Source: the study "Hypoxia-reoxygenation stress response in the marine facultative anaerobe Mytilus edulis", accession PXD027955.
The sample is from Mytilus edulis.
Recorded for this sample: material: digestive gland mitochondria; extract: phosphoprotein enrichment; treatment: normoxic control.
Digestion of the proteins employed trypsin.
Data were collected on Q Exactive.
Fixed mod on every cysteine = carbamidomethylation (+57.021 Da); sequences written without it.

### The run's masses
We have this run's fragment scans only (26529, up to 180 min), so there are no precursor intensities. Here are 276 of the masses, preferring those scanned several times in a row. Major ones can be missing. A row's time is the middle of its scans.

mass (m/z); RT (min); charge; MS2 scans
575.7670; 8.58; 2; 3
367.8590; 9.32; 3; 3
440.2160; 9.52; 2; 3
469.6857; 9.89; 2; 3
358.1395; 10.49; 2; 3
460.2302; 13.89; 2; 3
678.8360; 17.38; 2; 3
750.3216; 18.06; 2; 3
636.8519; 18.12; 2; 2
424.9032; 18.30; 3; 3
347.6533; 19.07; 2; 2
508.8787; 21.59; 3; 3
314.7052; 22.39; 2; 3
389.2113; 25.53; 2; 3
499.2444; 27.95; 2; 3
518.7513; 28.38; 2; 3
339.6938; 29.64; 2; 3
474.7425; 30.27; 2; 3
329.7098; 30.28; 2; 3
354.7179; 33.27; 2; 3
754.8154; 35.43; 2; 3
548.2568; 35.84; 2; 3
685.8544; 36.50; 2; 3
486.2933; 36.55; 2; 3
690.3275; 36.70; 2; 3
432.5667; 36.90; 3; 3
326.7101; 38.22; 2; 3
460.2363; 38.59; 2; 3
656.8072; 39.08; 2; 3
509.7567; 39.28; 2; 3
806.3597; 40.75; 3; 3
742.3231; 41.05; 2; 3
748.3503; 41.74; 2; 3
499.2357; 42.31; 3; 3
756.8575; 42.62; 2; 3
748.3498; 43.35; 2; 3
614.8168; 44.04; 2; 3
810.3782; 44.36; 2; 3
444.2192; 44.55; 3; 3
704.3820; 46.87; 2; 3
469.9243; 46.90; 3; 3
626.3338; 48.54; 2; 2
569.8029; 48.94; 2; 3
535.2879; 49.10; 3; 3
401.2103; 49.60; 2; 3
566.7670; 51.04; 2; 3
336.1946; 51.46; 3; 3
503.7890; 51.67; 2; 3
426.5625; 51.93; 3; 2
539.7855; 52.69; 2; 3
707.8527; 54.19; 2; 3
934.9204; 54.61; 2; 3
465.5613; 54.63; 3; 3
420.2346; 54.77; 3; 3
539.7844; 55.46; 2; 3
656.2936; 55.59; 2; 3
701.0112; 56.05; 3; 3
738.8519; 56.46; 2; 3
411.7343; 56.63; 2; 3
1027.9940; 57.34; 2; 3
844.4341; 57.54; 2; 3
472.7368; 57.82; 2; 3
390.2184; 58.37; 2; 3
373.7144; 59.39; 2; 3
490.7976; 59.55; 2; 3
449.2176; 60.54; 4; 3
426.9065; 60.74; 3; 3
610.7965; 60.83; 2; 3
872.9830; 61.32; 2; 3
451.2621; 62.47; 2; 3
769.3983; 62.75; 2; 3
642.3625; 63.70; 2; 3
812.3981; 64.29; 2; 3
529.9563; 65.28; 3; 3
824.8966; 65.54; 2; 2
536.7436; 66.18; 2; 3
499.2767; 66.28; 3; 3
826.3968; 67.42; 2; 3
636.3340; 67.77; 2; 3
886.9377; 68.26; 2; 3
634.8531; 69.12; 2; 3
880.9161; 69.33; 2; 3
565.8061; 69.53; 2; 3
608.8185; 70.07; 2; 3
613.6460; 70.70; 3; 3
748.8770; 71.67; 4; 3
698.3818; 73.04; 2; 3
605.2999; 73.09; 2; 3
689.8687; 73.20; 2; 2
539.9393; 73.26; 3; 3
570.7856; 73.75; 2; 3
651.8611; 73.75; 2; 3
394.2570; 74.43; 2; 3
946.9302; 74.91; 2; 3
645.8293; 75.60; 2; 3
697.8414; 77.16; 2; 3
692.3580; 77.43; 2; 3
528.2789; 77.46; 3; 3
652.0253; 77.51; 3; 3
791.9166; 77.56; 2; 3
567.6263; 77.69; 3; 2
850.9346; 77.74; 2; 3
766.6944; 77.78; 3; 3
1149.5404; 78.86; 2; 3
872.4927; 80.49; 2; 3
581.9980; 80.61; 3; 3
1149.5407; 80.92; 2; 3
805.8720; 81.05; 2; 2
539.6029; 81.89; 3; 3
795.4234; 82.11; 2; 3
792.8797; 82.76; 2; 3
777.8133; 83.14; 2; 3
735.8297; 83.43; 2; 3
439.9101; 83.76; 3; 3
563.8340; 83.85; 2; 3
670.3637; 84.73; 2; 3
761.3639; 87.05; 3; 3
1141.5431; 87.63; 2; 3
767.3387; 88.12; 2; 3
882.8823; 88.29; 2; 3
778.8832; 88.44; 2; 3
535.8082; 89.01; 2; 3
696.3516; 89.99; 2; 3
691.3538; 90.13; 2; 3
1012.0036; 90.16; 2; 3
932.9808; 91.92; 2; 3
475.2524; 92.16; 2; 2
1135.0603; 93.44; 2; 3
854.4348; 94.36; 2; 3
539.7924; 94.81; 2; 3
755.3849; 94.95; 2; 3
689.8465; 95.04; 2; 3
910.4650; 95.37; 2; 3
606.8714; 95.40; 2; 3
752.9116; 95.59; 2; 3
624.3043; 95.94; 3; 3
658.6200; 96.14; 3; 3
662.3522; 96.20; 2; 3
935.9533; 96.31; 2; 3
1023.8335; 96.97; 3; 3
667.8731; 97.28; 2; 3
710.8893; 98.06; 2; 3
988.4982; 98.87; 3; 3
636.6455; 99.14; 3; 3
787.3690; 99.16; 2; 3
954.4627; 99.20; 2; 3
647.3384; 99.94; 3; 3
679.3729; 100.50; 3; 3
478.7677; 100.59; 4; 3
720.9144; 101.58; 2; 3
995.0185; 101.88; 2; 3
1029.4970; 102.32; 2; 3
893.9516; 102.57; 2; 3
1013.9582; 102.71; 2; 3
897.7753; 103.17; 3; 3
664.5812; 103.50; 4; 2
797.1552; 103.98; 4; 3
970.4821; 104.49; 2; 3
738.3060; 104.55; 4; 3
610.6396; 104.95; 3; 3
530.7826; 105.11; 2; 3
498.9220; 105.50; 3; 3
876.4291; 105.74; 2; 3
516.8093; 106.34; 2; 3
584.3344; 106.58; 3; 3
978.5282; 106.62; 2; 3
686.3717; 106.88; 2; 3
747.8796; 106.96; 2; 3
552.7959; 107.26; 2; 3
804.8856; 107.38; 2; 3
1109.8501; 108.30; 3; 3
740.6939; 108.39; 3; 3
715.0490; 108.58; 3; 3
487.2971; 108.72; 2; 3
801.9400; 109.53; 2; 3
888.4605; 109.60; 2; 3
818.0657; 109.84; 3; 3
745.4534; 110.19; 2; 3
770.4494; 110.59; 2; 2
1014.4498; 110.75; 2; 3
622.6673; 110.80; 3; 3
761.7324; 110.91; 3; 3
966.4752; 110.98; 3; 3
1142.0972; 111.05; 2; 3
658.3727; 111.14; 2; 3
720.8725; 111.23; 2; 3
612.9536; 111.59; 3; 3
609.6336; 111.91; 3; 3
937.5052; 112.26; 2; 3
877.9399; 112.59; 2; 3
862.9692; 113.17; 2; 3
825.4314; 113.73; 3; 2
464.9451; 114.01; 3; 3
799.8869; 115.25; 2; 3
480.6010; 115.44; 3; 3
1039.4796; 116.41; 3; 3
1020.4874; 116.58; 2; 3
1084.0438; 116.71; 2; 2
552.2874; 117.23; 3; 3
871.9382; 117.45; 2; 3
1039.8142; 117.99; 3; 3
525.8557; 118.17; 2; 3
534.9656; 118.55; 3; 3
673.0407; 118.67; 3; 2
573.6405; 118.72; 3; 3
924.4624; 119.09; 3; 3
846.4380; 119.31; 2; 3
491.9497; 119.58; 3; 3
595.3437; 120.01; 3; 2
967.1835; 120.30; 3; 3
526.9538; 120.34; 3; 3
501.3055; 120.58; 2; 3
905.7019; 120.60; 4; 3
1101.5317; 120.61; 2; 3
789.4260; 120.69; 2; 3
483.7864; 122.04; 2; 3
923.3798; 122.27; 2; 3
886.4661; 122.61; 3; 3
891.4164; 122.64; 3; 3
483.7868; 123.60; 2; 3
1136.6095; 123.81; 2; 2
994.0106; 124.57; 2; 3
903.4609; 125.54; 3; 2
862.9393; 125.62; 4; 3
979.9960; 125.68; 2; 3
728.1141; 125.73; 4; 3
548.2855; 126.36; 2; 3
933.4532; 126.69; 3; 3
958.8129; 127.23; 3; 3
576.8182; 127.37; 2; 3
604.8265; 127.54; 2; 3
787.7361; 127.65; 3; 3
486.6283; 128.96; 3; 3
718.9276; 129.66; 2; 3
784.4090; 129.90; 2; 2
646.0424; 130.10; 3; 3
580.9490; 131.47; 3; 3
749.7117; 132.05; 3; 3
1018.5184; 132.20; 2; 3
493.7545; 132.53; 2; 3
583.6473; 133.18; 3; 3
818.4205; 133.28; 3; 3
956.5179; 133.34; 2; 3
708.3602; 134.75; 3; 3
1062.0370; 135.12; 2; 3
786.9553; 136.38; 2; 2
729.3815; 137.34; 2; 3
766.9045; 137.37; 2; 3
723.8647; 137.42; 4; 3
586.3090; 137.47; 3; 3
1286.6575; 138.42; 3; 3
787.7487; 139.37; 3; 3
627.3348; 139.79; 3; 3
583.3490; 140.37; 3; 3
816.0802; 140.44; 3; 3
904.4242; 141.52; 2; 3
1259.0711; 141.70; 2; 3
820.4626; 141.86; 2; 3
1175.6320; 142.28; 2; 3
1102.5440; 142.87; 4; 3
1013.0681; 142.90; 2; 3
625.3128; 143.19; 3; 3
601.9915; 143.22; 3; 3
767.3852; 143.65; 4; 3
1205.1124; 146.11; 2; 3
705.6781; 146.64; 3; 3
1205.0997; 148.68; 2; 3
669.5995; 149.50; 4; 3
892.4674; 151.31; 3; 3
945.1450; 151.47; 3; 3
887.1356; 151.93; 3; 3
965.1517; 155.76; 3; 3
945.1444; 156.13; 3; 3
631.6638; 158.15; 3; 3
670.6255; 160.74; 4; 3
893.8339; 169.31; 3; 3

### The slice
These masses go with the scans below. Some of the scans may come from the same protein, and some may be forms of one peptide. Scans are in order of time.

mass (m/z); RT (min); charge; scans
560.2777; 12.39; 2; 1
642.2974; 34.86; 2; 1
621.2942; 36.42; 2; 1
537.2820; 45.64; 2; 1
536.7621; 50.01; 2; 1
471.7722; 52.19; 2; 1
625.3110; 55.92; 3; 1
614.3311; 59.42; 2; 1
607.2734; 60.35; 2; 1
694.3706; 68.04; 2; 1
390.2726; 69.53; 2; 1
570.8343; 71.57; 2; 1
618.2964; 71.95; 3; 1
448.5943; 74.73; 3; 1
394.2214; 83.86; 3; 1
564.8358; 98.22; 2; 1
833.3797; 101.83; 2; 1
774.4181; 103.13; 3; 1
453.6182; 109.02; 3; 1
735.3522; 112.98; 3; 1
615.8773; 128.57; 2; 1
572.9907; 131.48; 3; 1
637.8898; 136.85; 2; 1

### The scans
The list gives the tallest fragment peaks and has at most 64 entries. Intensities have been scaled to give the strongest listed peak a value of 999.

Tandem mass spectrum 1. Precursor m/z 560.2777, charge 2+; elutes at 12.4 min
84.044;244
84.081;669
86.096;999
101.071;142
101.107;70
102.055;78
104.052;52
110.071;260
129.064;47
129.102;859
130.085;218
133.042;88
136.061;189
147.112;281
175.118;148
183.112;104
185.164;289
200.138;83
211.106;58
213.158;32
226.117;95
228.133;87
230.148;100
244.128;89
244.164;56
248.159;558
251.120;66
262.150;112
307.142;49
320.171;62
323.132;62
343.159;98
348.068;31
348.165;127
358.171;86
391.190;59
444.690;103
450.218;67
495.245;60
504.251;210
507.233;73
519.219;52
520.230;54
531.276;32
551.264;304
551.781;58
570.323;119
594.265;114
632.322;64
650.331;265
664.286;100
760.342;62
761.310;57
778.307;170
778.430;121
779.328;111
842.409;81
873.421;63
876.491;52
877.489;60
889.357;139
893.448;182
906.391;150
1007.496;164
Annotation: y1 +R at 175.118 | y2 +S at 262.150 | y3 +E at 391.190 | y4 +E at 520.230 | y6 +GS at 664.286 | y8 +QN at 906.391 | b2 +VI at 213.158 | y7-17 at 761.310 | y8-17 at 889.357 | y8-18(2+) at 444.690 | b5-17 at 495.245 | a2 at 185.164 | precursor-17(2+) at 551.264 | imm(E-18) at 84.044 | imm(L/I) at 86.096 | imm(Q) at 101.071 | imm(E) at 102.055
Sequence: VIQNGSEESR with an M+1 precursor (fairly confident, 90%)
Protein: B30.2/SPRY domain-containing protein (MEDL_60654, A0A8S3UXC0)

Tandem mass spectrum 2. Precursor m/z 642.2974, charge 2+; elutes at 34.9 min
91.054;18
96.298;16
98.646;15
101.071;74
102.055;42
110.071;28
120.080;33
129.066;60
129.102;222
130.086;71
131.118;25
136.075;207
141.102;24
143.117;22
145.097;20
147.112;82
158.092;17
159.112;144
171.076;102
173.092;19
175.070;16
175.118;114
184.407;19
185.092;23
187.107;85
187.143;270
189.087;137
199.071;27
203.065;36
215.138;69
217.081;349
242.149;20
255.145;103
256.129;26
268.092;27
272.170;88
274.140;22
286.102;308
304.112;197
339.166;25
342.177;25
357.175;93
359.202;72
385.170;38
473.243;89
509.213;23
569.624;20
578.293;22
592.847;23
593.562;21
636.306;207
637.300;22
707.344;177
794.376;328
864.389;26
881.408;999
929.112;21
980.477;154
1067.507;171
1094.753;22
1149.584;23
Annotation: y1 +R at 175.118 | y2 +P at 272.170 | y3 +S at 359.202 | y4 +N at 473.243 | y5 +Y at 636.306 | y6 +A at 707.344 | y7 +S at 794.376 | y8 +S at 881.408 | y9 +V at 980.477 | y10 +S at 1067.507 | b2 +TD at 217.081 | b3 +S at 304.112 | y1-17 at 158.092 | y2-17 at 255.145 | y3-17 at 342.177 | b2-18 at 199.071 | b3-18 at 286.102 | b4-18 at 385.170 | a2 at 189.087 | int. SV-28 at 159.112 | int. SS at 175.070 | int. SP at 185.092 | int. SV at 187.107 | int. DS at 203.065 | int. SVS-18 at 256.129 | int. SVS at 274.140 | imm(Y) at 136.075
Sequence: TDSVSSAYNSPR (confident, 99%)
Protein: G-protein coupled receptors family 1 profile domain-containing protein (MEDL_5216, A0A8S3Q522)

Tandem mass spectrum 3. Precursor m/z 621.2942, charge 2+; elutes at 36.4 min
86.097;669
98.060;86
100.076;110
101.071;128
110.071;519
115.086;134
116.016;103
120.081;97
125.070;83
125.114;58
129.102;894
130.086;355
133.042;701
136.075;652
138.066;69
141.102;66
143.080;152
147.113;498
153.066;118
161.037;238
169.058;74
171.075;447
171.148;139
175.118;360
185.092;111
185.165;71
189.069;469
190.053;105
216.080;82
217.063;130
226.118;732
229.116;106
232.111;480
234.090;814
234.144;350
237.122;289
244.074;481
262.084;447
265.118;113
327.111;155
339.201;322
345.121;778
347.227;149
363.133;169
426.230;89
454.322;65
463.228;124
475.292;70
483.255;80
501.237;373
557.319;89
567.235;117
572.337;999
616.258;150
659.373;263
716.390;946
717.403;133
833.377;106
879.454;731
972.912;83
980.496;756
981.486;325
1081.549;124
Annotation: y1 +K at 147.113 | y2 +S at 234.144 | y3 +L at 347.227 | y4 +Q at 475.292 | y5 +P at 572.337 | y6 +S at 659.373 | y7 +G at 716.390 | y8 +Y at 879.454 | y9 +T at 980.496 | y10 +T at 1081.549 | b2 +CT at 262.084 | b3 +T at 363.133 | y1-18 at 129.102 | y1-17 at 130.086 | b2-18 at 244.074 | b3-18 at 345.121 | a1 at 133.042 | a2 at 234.090 | int. SP at 185.092 | int. PQ at 226.118 | int. TY-28 at 237.122 | int. TY at 265.118 | int. PQL at 339.201 | int. SPQL at 426.230 | imm(L/I) at 86.097 | imm(Q) at 101.071 | imm(Y) at 136.075
Sequence: CTTYGSPQLSK (confident, 99%)
Protein: MTOR-associated protein MEAK7 (MEDL_14192, A0A8S3QRC8)

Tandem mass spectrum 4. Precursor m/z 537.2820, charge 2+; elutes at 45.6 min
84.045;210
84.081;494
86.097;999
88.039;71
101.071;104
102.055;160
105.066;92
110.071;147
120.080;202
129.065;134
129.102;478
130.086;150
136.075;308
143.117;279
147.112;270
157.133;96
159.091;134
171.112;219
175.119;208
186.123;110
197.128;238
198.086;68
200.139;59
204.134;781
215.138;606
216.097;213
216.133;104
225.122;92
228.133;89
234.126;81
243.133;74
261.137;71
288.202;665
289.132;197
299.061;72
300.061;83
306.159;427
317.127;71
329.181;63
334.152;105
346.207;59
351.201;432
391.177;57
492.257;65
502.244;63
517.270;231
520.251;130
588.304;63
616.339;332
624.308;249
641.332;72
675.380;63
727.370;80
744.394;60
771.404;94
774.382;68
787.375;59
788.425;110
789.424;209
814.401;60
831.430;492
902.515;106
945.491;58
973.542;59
Annotation: y1 +R at 175.119 | y2 +I at 288.202 | y4 +ND at 517.270 | y5 +V at 616.339 | y6 +Q at 744.394 | y7 +S at 831.430 | b2 +EI at 243.133 | y6-17 at 727.370 | y7-17 at 814.401 | b2-18 at 225.122 | a1 at 102.055 | a2 at 215.138 | int. ISQ at 329.181 | imm(E-18) at 84.045 | imm(L/I) at 86.097 | imm(D) at 88.039 | imm(Q) at 101.071
Sequence: EISQVNDIR (confident, 99%)
Protein: PLCB (MEDL_20644, A0A8S3RCL9)

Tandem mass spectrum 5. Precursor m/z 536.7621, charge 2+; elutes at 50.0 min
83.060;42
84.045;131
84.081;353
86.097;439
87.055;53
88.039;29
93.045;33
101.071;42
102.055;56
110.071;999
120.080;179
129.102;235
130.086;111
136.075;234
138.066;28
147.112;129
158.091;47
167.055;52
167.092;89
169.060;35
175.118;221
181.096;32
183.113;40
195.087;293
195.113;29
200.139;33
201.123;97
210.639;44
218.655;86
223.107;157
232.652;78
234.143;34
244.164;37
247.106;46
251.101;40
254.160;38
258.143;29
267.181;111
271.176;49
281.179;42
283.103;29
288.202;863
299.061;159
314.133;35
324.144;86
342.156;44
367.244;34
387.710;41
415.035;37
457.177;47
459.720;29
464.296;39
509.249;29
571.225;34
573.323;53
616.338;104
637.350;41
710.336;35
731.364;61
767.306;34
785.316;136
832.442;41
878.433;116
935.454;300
Annotation: y1 +R at 175.118 | y2 +I at 288.202 | y5 +NVD at 616.338 | y6 +D at 731.364 | y7 +F at 878.433 | y8 +G at 935.454 | b2 +HG at 195.087 | b3 +F at 342.156 | b4 +D at 457.177 | b5 +N at 571.225 | b7 +VD at 785.316 | y1-17 at 158.091 | y2-17 at 271.176 | y8-17(2+) at 459.720 | b3-18 at 324.144 | b7-18 at 767.306 | a2 at 167.092 | imm(L/I) at 86.097 | imm(N) at 87.055 | imm(D) at 88.039 | imm(H) at 110.071 | imm(F) at 120.080
Sequence: HGFDNVDIR (confident, 99%)
Protein: Nucleoside diphosphate-linked moiety X motif 6 (MEDL_36515, A0A8S3SU93)

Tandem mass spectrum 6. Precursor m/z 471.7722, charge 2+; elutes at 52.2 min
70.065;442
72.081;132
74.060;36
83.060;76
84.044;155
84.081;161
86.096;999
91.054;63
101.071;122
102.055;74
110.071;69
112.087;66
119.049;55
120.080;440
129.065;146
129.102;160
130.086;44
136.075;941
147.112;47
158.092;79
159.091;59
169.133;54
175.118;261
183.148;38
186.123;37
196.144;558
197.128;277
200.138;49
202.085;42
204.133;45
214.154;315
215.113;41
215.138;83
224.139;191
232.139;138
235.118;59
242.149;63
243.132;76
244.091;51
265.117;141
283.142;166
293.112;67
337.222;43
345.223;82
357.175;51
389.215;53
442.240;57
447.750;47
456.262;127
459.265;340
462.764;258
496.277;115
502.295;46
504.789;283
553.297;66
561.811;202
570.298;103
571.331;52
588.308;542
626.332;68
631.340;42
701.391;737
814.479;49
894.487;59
Annotation: y1 +R at 175.118 | y2 +G at 232.139 | y3 +I at 345.223 | y4 +N at 459.265 | y5 +E at 588.308 | y6 +I at 701.391 | y7 +I at 814.479 | b2 +QI at 242.149 | y1-17 at 158.092 | y2-17 at 215.113 | y4-17 at 442.240 | y5-18 at 570.298 | b2-18 at 224.139 | b3-18 at 337.222 | a1 at 101.071 | a2 at 214.154 | precursor-18(2+) at 462.764 | int. IE-28 at 215.138 | int. IE at 243.132 | int. EN at 244.091 | int. IEN at 357.175 | imm(E-18) at 84.044 | imm(L/I) at 86.096 | imm(E) at 102.055 | imm(R-17) at 112.087
Sequence: QIIENIGR (confident, 99%)
Protein: B30.2/SPRY domain-containing protein (MEDL_60654, A0A8S3UXC0)

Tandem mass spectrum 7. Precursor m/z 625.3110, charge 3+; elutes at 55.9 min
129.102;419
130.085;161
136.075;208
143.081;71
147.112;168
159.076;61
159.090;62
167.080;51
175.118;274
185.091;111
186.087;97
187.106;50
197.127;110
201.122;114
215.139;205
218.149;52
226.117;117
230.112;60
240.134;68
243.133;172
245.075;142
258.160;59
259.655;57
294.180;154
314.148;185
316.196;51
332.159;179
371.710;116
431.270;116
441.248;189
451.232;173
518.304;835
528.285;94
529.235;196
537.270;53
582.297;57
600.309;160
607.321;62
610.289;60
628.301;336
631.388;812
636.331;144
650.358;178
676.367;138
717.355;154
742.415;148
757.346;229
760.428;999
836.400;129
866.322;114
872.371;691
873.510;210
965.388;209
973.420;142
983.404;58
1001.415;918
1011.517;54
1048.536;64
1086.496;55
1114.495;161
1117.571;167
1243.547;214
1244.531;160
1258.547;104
Annotation: none
Sequence: no peptide assigned

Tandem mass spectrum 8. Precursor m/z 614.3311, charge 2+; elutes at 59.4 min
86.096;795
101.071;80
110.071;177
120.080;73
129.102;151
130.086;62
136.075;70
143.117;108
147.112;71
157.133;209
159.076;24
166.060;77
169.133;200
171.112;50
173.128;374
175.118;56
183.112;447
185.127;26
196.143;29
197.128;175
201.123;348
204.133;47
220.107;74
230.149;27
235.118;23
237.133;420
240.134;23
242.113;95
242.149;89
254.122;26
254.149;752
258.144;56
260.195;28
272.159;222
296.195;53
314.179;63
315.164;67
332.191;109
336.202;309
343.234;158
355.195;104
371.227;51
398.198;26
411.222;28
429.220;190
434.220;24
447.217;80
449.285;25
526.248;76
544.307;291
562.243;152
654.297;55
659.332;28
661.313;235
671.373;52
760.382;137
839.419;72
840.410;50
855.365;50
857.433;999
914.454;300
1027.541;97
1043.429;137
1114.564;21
Annotation: y1 +K at 147.112 | y2 +G at 204.133 | y3 +Q at 332.191 | y4 +D at 447.217 | y5 +D at 562.243 | y6 +V at 661.313 | y7 +V at 760.382 | y8 +P at 857.433 | y8(2+) at 429.220 | y10 +AV at 1027.541 | y11 +S at 1114.564 | b2 +IS at 201.123 | b3 +A at 272.159 | b4 +V at 371.227 | y1-18 at 129.102 | y1-17 at 130.086 | y3-18 at 314.179 | y3-17 at 315.164 | y8-18 at 839.419 | y8-17 at 840.410 | b2-18 at 183.112 | b3-18 at 254.149 | a2 at 173.128 | a4 at 343.234 | int. AV-28 at 143.117 | int. SA at 159.076 | int. VP-28 at 169.133 | int. AV at 171.112 | int. VP at 197.128 | int. SAV-18 at 240.134 | int. SAV at 258.144 | int. VPV at 296.195 | int. SAVP at 355.195 | int. PVVD at 411.222 | int. PVVDD at 526.248 | imm(L/I) at 86.096 | imm(Q) at 101.071
Sequence: ISAVPVVDDQGK (confident, 99%)
Protein: PRKAG (MEDL_5895, A0A8S3Q857)

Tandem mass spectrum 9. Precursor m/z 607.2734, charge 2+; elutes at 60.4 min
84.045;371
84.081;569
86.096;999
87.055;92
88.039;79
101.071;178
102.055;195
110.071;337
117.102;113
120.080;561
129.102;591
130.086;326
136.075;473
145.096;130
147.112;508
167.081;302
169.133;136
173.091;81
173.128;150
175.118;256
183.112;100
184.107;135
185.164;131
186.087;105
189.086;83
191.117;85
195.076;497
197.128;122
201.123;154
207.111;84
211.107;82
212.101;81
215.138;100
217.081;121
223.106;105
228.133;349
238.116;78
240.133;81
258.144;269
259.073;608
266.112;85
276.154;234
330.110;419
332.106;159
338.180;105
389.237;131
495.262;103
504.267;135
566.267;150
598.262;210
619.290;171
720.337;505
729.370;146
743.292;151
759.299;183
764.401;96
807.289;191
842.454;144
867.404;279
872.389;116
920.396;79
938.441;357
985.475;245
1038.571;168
Annotation: y1 +K at 147.112 | y2 +E at 276.154 | y3 +L at 389.237 | y4 +D at 504.267 | y5 +D at 619.290 | y6 +T at 720.337 | y7 +F at 867.404 | y8 +A at 938.441 | y1-18 at 129.102 | y1-17 at 130.086 | y2-18 at 258.144 | b2-64 at 212.101 | b2-17 at 259.073 | b3-17 at 330.110 | b7-18 at 807.289 | a1 at 101.071 | precursor-18(2+) at 598.262 | int. TD-28 at 189.086 | int. TD at 217.081 | int. TDD at 332.106 | imm(E-18) at 84.045 | imm(K-17) at 84.081 | imm(L/I) at 86.096 | imm(D) at 88.039 | imm(E) at 102.055 | imm(F) at 120.080
Sequence: QM[+15.9949]AFTDDLEK (confident, 99%)
Protein: Eukaryotic translation initiation factor 5 (MEDL_11671, A0A8S3QMP5)

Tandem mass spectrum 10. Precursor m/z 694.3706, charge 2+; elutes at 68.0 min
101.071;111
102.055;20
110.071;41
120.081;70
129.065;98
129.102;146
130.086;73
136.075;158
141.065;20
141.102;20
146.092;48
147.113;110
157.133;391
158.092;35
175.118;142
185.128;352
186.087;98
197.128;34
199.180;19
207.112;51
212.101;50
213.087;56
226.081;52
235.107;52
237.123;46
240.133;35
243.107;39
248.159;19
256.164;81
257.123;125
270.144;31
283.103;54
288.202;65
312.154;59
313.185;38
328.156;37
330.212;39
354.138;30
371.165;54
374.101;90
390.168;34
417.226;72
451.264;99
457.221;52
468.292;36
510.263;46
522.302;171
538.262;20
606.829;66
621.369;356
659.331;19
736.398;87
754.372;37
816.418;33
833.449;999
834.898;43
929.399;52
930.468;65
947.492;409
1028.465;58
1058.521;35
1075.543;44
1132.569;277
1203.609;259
Annotation: y1 +R at 175.118 | y2 +L at 288.202 | y3 +Y at 451.264 | y4 +A at 522.302 | y5 +V at 621.369 | y6 +D at 736.398 | y7 +P at 833.449 | y7(2+) at 417.226 | y8 +N at 947.492 | y9 +Q at 1075.543 | y10 +G at 1132.569 | y11 +A at 1203.609 | b2 +AL at 185.128 | b3 +A at 256.164 | b4 +G at 313.185 | y1-17 at 158.092 | y7-17 at 816.418 | y8-17 at 930.468 | y9-17 at 1058.521 | b6-17 at 538.262 | a2 at 157.133 | int. AG at 129.065 | int. GQ at 186.087 | int. AY-28 at 207.112 | int. NP at 212.101 | int. PD at 213.087 | int. AY at 235.107 | int. QN at 243.107 | int. AGQ at 257.123 | int. PDV at 312.154 | int. AGQN at 371.165 | imm(Q) at 101.071 | imm(Y) at 136.075
Sequence: ALAGQNPDVAYLR (confident, 99%)
Protein: VPS4 (MEDL_13648, A0A8S3QQH7)

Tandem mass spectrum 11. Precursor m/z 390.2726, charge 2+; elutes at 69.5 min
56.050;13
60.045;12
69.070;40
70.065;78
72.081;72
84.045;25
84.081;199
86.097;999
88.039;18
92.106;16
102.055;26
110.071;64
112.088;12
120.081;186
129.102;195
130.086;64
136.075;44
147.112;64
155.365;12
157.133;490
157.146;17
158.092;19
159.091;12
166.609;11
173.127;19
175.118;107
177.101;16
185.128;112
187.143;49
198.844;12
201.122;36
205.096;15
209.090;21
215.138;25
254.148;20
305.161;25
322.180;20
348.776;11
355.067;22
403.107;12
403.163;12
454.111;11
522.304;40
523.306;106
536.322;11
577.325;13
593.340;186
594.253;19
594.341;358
Annotation: none
Sequence: unknown

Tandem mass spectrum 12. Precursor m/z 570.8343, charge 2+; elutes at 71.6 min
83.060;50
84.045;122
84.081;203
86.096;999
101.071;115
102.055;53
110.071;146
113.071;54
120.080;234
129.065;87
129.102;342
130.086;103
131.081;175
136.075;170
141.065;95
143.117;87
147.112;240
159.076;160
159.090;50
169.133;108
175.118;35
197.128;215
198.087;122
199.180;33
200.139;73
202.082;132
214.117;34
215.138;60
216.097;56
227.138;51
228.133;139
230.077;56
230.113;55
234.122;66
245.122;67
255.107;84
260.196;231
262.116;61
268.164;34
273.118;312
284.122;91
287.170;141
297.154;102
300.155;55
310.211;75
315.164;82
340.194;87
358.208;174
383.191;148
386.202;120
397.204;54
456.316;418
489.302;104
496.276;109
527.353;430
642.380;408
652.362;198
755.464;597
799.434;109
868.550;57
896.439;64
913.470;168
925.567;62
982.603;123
Annotation: y1 +K at 147.112 | y2 +I at 260.196 | y4 +PV at 456.316 | y5 +A at 527.353 | y6 +D at 642.380 | y7 +I at 755.464 | y8 +I at 868.550 | y9 +G at 925.567 | b2 +AS at 159.076 | b3 +G at 216.097 | b4 +G at 273.118 | b5 +I at 386.202 | y1-18 at 129.102 | y1-17 at 130.086 | b2-18 at 141.065 | b3-18 at 198.087 | b4-18 at 255.107 | a2 at 131.081 | a4 at 245.122 | a5 at 358.208 | int. PV-28 at 169.133 | int. PV at 197.128 | int. SGG at 202.082 | int. APV at 268.164 | int. DAP at 284.122 | int. IDA at 300.155 | int. PVI at 310.211 | int. SGGI at 315.164 | int. DAPV at 383.191 | int. IDAP at 397.204 | imm(K-17) at 84.081 | imm(L/I) at 86.096
Sequence: ASGGIIDAPVIK (confident, 99%)
Protein: Eukaryotic translation initiation factor 5 (MEDL_11671, A0A8S3QMP5)
Another precursor seems to contribute: AGVNFYTQLK/2 at m/z 570.81, with b2 at 129.065 | b3 at 228.133 | y4 at 489.302 | y5 at 652.362 | y6 at 799.434 | y7 at 913.470

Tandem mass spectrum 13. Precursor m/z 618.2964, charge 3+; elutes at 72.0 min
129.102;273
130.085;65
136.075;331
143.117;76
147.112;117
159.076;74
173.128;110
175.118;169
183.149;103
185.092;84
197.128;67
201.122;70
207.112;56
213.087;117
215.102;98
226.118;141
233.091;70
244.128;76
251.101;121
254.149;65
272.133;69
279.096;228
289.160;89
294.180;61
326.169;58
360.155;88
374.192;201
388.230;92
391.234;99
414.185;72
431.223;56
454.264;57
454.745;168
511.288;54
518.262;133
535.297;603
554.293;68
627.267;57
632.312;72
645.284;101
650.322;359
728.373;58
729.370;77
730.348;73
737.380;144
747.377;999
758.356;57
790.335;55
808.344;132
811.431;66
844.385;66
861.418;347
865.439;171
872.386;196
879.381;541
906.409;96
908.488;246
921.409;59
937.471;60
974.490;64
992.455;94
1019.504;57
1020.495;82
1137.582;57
Annotation: y1 +R at 175.118 | y2 +N at 289.160 | y3 +V at 388.230 | y4 +F at 535.297 | y5 +D at 650.322 | y6 +P at 747.377 | y6(2+) at 374.192 | y7 +N at 861.418 | b2 +TG at 159.076 | b6 at 645.284 | b7 +Y at 808.344 | b8 +A at 879.381 | b9 +I at 992.455 | y2-17 at 272.133 | y5-18 at 632.312 | y6-18 at 729.370 | y6-17 at 730.348 | y7-17 at 844.385 | b6-18 at 627.267 | b7-18 at 790.335 | int. PD-28 at 185.092 | int. PD at 213.087 | int. KD at 244.128 | int. DY-28 at 251.101 | int. DY at 279.096 | int. PDF at 360.155 | imm(Y) at 136.075
Sequence: TGENKDYAINPDFVNR (confident, 99%)
Protein: Endonuclease (MEDL_34377, A0A8S3SQ46)

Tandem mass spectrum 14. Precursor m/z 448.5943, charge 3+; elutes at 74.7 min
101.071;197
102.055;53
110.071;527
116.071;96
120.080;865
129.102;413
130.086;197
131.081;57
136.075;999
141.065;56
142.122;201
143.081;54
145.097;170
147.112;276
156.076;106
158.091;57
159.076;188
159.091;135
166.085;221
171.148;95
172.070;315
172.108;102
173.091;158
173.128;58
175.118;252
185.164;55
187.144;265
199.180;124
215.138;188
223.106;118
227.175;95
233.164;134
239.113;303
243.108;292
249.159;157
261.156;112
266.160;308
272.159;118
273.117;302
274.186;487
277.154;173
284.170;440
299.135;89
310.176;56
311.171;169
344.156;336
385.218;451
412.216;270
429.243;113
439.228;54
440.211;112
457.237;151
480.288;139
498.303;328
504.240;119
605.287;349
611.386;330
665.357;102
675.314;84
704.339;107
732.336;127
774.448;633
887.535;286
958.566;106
Annotation: y1 +K at 147.112 | y2 +H at 284.170 | y3 +T at 385.218 | y4 +L at 498.303 | y5 +I at 611.386 | y6 +Y at 774.448 | y7 +L at 887.535 | y8 +A at 958.566 | b2 +IT at 215.138 | b3 +G at 272.159 | b5 +NA at 457.237 | y1-18 at 129.102 | y1-17 at 130.086 | y2-18 at 266.160 | y4-18 at 480.288 | b5-18 at 439.228 | b5-17 at 440.211 | a2 at 187.144 | a5 at 429.243 | int. GNA at 243.108 | int. TGN at 273.117 | int. TGNA at 344.156 | imm(H) at 110.071 | imm(Y) at 136.075
Sequence: ITGNALYILTHK (confident, 99%)
Protein: PRKAG (MEDL_5895, A0A8S3Q857)

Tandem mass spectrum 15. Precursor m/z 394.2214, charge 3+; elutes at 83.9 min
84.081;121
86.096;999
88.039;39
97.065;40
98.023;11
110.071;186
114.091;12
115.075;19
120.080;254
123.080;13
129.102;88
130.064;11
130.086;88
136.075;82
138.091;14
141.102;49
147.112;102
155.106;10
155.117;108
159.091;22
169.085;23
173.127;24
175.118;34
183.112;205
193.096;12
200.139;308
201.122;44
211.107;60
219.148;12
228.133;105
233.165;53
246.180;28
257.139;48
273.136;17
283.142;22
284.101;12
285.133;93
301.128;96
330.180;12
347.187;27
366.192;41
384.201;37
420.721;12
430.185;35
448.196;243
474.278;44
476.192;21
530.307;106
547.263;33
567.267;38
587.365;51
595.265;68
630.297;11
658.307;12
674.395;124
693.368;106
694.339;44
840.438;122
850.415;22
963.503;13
Annotation: y1 +K at 147.112 | y2 +V at 246.180 | y4 +HF at 530.307 | y5 +Y at 693.368 | y5(2+) at 347.187 | y6 +F at 840.438 | y6(2+) at 420.721 | b2 +LN at 228.133 | y1-18 at 129.102 | y1-17 at 130.086 | b2-17 at 211.107 | a2 at 200.139 | int. HF-28 at 257.139 | int. YH-28 at 273.136 | int. HF at 285.133 | int. YH at 301.128 | int. HFV at 384.201 | int. FYH at 448.196 | int. YHFV at 547.263 | int. FYHF at 595.265 | imm(K-17) at 84.081 | imm(L/I) at 86.096 | imm(H) at 110.071 | imm(F) at 120.080 | imm(Y) at 136.075
Sequence: LNIFYHFVK (confident, 99%)
Protein: Eukaryotic translation initiation factor 5 (MEDL_11671, A0A8S3QMP5)

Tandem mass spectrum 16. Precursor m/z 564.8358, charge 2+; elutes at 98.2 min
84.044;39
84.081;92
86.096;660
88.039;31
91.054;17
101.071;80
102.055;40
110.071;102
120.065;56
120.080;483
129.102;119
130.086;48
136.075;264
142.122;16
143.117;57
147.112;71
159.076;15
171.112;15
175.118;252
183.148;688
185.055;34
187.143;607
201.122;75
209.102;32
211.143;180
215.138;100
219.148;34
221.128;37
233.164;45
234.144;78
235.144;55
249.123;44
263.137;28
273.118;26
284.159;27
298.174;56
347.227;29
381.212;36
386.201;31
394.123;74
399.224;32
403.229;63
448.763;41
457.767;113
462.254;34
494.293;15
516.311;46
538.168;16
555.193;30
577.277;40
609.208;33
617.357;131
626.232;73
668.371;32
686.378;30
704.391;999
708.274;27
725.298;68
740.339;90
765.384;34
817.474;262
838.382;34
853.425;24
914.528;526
Annotation: y1 +R at 175.118 | y3 +LD at 403.229 | y4 +I at 516.311 | y5 +T at 617.357 | y6 +S at 704.391 | y7 +I at 817.474 | y8 +P at 914.528 | y8(2+) at 457.767 | b2 +TL at 215.138 | y2-17 at 273.118 | y3-17 at 386.201 | y6-18 at 686.378 | y8-18(2+) at 448.763 | b5-18 at 494.293 | a2 at 187.143 | int. LP-28 at 183.148 | int. IS at 201.122 | int. LP at 211.143 | int. PIS at 298.174 | int. PIST at 399.224 | imm(L/I) at 86.096 | imm(D) at 88.039
Sequence: TLPISTILDR (confident, 99%)
Protein: MTOR-associated protein MEAK7 (MEDL_14192, A0A8S3QRC8)

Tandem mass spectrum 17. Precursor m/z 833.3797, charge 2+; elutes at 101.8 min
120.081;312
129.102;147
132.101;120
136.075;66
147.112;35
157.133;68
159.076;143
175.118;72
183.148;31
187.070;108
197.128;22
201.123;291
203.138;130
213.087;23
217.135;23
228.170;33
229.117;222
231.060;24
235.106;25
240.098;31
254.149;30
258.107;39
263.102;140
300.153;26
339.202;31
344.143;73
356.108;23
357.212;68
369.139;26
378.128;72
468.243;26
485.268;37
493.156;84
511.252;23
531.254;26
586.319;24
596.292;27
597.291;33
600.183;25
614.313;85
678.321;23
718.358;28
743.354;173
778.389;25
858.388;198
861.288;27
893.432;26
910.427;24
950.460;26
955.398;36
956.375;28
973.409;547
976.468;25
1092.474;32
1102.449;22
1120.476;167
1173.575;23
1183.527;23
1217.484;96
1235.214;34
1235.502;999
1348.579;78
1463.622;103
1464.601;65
Annotation: y1 +I at 132.101 | y2 +A at 203.138 | b2 +KV at 228.170 | b3 +E at 357.212 | b4 +Q at 485.268 | b5 +E at 614.313 | b6 +E at 743.354 | b7 +D at 858.388 | b8 +D at 973.409 | b9 +F at 1120.476 | b10 +D at 1235.502 | b11 +I at 1348.579 | b12 +D at 1463.622 | y3-18 at 300.153 | b3-18 at 339.202 | b4-17 at 468.243 | b5-17 at 597.291 | b8-18 at 955.398 | b8-17 at 956.375 | b10-18 at 1217.484 | a5 at 586.319 | a9 at 1092.474 | int. DA-28 at 159.076 | int. DA at 187.070 | int. VE-28 at 201.123 | int. VE at 229.117 | int. DD at 231.060 | int. DF-28 at 235.106 | int. EQ-18 at 240.098 | int. EQ at 258.107 | int. DF at 263.102 | int. DID at 344.143 | int. DDF at 378.128 | int. DDFD at 493.156 | imm(F) at 120.081
Sequence: KVEQEEDDFDIDAI (confident, 99%)
Protein: Eukaryotic translation initiation factor 5 (MEDL_11671, A0A8S3QMP5)

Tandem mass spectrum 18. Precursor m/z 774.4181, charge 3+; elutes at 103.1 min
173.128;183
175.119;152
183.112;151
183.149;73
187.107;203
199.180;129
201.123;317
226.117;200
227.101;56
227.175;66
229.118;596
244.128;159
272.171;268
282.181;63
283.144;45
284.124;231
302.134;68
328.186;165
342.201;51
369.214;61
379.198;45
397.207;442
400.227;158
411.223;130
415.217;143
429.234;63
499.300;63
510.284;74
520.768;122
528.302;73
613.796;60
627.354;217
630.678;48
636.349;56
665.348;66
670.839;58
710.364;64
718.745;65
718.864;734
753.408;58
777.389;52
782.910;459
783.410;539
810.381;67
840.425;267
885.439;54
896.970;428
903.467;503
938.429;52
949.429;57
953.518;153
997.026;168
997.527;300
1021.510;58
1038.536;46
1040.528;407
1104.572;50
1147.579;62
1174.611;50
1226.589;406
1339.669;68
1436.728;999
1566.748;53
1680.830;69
Annotation: y1 +R at 175.119 | y2 +P at 272.171 | y3 +Q at 400.227 | y4 +V at 499.300 | y5 +Q at 627.354 | y7 +EF at 903.467 | y8 +H at 1040.528 | y8(2+) at 520.768 | y10 +GE at 1226.589 | y10(2+) at 613.796 | y11 +L at 1339.669 | y12 +P at 1436.728 | y12(2+) at 718.864 | y13(2+) +K at 782.910 | y14(2+) +D at 840.425 | y15(2+) +L at 896.970 | y16(2+) +I at 953.518 | y17(2+) +S at 997.026 | b2 +LD at 229.118 | b3 +V at 328.186 | b4 +S at 415.217 | b5 +I at 528.302 | y6-17(2+) at 379.198 | y12-17(2+) at 710.364 | b4-18 at 397.207 | b5-18 at 510.284 | a2 at 201.123 | int. VS at 187.107 | int. IL-28 at 199.180 | int. QP at 226.117 | int. IL at 227.175 | int. DK at 244.128 | int. DVS-18 at 284.124 | int. DVS at 302.134 | int. ILD at 342.201 | int. SILD at 429.234 | y13(2+) M+1 at 783.410 | y17(2+) M+1 at 997.527
Sequence: LDVSILDKPLGEHEFQVQPR with an M+1 precursor (confident, 99%)
Protein: B30.2/SPRY domain-containing protein (MEDL_60654, A0A8S3UXC0)

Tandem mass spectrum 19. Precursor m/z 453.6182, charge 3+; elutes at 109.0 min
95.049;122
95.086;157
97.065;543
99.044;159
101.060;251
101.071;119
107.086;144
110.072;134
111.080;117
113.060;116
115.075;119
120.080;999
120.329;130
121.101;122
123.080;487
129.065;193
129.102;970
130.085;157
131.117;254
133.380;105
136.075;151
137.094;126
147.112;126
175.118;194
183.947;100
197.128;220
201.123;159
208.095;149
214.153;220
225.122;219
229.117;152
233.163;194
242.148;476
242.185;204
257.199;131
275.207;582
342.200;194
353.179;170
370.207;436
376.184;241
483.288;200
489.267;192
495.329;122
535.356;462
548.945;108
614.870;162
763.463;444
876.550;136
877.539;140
Annotation: y1 +K at 147.112 | y2 +K at 275.207 | y4 +FI at 535.356 | y6 +DI at 763.463 | y7 +L at 876.550 | b2 +LQ at 242.148 | b3 +Q at 370.207 | b4 +L at 483.288 | y1-18 at 129.102 | y1-17 at 130.085 | y10-17(2+) at 614.870 | b2-17 at 225.122 | b3-17 at 353.179 | a2 at 214.153 | int. LD-28 at 201.123 | int. LD at 229.117 | int. IK at 242.185 | int. LLD at 342.200 | int. DIF at 376.184 | int. LDIF at 489.267 | imm(Q) at 101.071 | imm(F) at 120.080
Sequence: LQQLLDIFIKK (confident, 99%)
Protein: Eukaryotic translation initiation factor 5 (MEDL_11671, A0A8S3QMP5)

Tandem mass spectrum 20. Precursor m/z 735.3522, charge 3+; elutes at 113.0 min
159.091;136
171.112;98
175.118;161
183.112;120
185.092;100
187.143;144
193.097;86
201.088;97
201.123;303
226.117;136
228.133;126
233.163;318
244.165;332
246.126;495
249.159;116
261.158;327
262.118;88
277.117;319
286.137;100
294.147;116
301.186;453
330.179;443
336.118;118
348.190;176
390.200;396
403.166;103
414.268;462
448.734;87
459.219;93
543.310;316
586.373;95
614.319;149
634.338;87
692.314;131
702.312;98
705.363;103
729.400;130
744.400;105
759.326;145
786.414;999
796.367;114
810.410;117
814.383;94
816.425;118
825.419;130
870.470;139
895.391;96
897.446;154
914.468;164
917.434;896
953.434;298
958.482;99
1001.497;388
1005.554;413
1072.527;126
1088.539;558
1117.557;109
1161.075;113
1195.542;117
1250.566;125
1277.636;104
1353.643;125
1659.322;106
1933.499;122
Annotation: y2 +PK at 244.165 | y3 +G at 301.186 | y4 +L at 414.268 | y5 +E at 543.310 | y6 +W at 729.400 | y7 +G at 786.414 | y8 +Q at 914.468 | y9 +S at 1001.497 | y10 +S at 1088.539 | b6 at 692.314 | b9 +FGG at 953.434 | y8-17 at 897.446 | y8-18(2+) at 448.734 | b2-18 at 226.117 | int. FGG at 262.118 | int. DGY at 336.118 | imm(W) at 159.091
Sequence: DKDGYIFGGYSSQGWELGPK (fairly confident, 90%)
Protein: MTOR-associated protein MEAK7 (MEDL_14192, A0A8S3QRC8)

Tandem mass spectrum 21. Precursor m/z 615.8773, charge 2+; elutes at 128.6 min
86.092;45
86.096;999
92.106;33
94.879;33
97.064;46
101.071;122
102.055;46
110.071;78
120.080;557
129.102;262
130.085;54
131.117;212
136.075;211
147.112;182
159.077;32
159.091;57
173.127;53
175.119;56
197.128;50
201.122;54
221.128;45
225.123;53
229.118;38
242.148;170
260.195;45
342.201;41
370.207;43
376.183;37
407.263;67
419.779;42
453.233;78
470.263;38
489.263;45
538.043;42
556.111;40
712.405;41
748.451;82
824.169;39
Compared with scan 19, this peptide measures about 128.09 Da lighter. The peaks in common include that scan's b2, b3 and y1. Shifted by that mass: scan 19's y4 to 407.263 (y3 here), y7 to 748.451 (y6 here).
Annotation: y1 +K at 147.112 | y2 +I at 260.195 | y3 +F at 407.263 | y6 +LDI at 748.451 | b2 +LQ at 242.148 | b3 +Q at 370.207 | y1-18 at 129.102 | y1-17 at 130.085 | b2-17 at 225.123 | int. LD-28 at 201.122 | int. LD at 229.118 | int. LLD at 342.201 | int. DIF at 376.183 | imm(L/I) at 86.096 | imm(Q) at 101.071 | imm(F) at 120.080
Sequence: LQQLLDIFIK (confident, 99%)
Protein: Eukaryotic translation initiation factor 5 (MEDL_11671, A0A8S3QMP5)

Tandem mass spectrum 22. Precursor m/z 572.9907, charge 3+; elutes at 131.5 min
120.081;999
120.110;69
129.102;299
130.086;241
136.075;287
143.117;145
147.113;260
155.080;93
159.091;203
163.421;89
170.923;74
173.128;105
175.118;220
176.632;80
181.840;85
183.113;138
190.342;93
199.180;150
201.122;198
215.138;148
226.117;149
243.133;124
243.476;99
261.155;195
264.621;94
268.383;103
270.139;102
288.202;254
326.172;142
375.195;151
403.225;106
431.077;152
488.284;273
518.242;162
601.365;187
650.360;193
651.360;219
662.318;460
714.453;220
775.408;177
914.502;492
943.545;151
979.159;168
Annotation: y1 +K at 147.113 | y2 +N at 261.155 | y3 +N at 375.195 | y4 +L at 488.284 | y5 +L at 601.365 | y6 +L at 714.453 | b6 at 662.318 | b7 +L at 775.408 | y1-18 at 129.102 | y1-17 at 130.086 | b2-18 at 226.117
Sequence: DKATM[+15.9949]VLVELLLNNK (confident, 99%)
Protein: Eukaryotic translation initiation factor 5 (MEDL_11671, A0A8S3QMP5)

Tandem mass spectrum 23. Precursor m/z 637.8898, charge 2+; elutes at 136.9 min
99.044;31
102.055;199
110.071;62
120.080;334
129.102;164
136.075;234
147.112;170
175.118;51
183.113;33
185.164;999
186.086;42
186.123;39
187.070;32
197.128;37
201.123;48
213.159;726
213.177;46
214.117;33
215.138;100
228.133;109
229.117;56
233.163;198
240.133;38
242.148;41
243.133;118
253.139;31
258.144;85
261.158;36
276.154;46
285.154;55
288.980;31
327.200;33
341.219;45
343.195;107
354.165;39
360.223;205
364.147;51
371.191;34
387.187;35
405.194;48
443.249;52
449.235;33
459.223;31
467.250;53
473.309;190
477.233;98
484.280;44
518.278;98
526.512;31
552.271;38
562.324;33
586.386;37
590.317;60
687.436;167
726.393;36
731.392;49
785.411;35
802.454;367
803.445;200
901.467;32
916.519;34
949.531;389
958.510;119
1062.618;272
Annotation: y1 +K at 147.112 | y3 +NV at 360.223 | y5 +LL at 586.386 | y6 +T at 687.436 | y7 +D at 802.454 | y8 +F at 949.531 | y9 +I at 1062.618 | b2 +LV at 213.159 | b4 +IF at 473.309 | y1-18 at 129.102 | y3-17 at 343.195 | a2 at 185.164 | int. NV-28 at 186.123 | int. TL-18 at 197.128 | int. NV at 214.117 | int. TL at 215.138 | int. LN at 228.133 | int. IF-28 at 233.163 | int. IF at 261.158 | int. LNV at 327.200 | int. LLN at 341.219 | int. FDT at 364.147 | int. DTLL at 443.249 | int. IFDT at 477.233 | imm(F) at 120.080
Sequence: LVIFDTLLNVK (confident, 99%)
Protein: PRKAG (MEDL_5895, A0A8S3Q857)

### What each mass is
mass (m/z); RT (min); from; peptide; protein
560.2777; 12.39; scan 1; VIQNGSEESR with an M+1 precursor; B30.2/SPRY domain-containing protein (A0A8S3UXC0)
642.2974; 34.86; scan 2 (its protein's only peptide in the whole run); TDSVSSAYNSPR; G-protein coupled receptors family 1 profile domain-containing protein (A0A8S3Q522) (rests on one peptide)
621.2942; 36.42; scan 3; CTTYGSPQLSK; MTOR-associated protein MEAK7 (A0A8S3QRC8)
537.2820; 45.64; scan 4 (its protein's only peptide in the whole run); EISQVNDIR; PLCB (A0A8S3RCL9) (rests on one peptide)
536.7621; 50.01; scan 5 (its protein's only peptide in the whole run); HGFDNVDIR; Nucleoside diphosphate-linked moiety X motif 6 (A0A8S3SU93) (rests on one peptide)
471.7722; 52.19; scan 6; QIIENIGR; B30.2/SPRY domain-containing protein (A0A8S3UXC0)
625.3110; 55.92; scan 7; unassigned; -
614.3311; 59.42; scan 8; ISAVPVVDDQGK; PRKAG (A0A8S3Q857)
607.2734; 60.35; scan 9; QM[+15.9949]AFTDDLEK; Eukaryotic translation initiation factor 5 (A0A8S3QMP5)
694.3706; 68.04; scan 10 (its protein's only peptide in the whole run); ALAGQNPDVAYLR; VPS4 (A0A8S3QQH7) (rests on one peptide)
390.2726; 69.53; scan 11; unassigned; -
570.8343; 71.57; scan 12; ASGGIIDAPVIK; Eukaryotic translation initiation factor 5 (A0A8S3QMP5)
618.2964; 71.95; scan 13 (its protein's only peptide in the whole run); TGENKDYAINPDFVNR; Endonuclease (A0A8S3SQ46) (rests on one peptide)
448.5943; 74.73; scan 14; ITGNALYILTHK; PRKAG (A0A8S3Q857)
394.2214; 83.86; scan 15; LNIFYHFVK; Eukaryotic translation initiation factor 5 (A0A8S3QMP5)
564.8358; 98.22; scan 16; TLPISTILDR; MTOR-associated protein MEAK7 (A0A8S3QRC8)
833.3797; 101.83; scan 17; KVEQEEDDFDIDAI; Eukaryotic translation initiation factor 5 (A0A8S3QMP5)
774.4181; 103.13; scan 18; LDVSILDKPLGEHEFQVQPR with an M+1 precursor; B30.2/SPRY domain-containing protein (A0A8S3UXC0)
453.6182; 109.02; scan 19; LQQLLDIFIKK; Eukaryotic translation initiation factor 5 (A0A8S3QMP5)
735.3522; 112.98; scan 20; DKDGYIFGGYSSQGWELGPK; MTOR-associated protein MEAK7 (A0A8S3QRC8)
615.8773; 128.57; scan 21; LQQLLDIFIK; Eukaryotic translation initiation factor 5 (A0A8S3QMP5)
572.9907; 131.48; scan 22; DKATM[+15.9949]VLVELLLNNK; Eukaryotic translation initiation factor 5 (A0A8S3QMP5)
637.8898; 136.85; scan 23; LVIFDTLLNVK; PRKAG (A0A8S3Q857)

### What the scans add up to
- Scans 1, 6 and 18: 3 peptides of B30.2/SPRY domain-containing protein (MEDL_60654, A0A8S3UXC0). These scans cover residues 17-24, 218-227 and 240-259 of its 478 residues.
- Scans 3, 16 and 20: 3 peptides of MTOR-associated protein MEAK7 (MEDL_14192, A0A8S3QRC8). These scans cover residues 223-232, 283-302 and 372-382 of its 463 residues.
- Scans 8, 14 and 23: 3 peptides of PRKAG (MEDL_5895, A0A8S3Q857). These scans cover residues 330-340, 440-451 and 506-517 of its 618 residues.
- Scans 9, 12, 15, 17, 19, 21 and 22: 7 peptides of Eukaryotic translation initiation factor 5 (MEDL_11671, A0A8S3QMP5). These scans cover residues 89-99, 196-207, 239-248, 254-262, 289-303 and 427-440 of its 440 residues.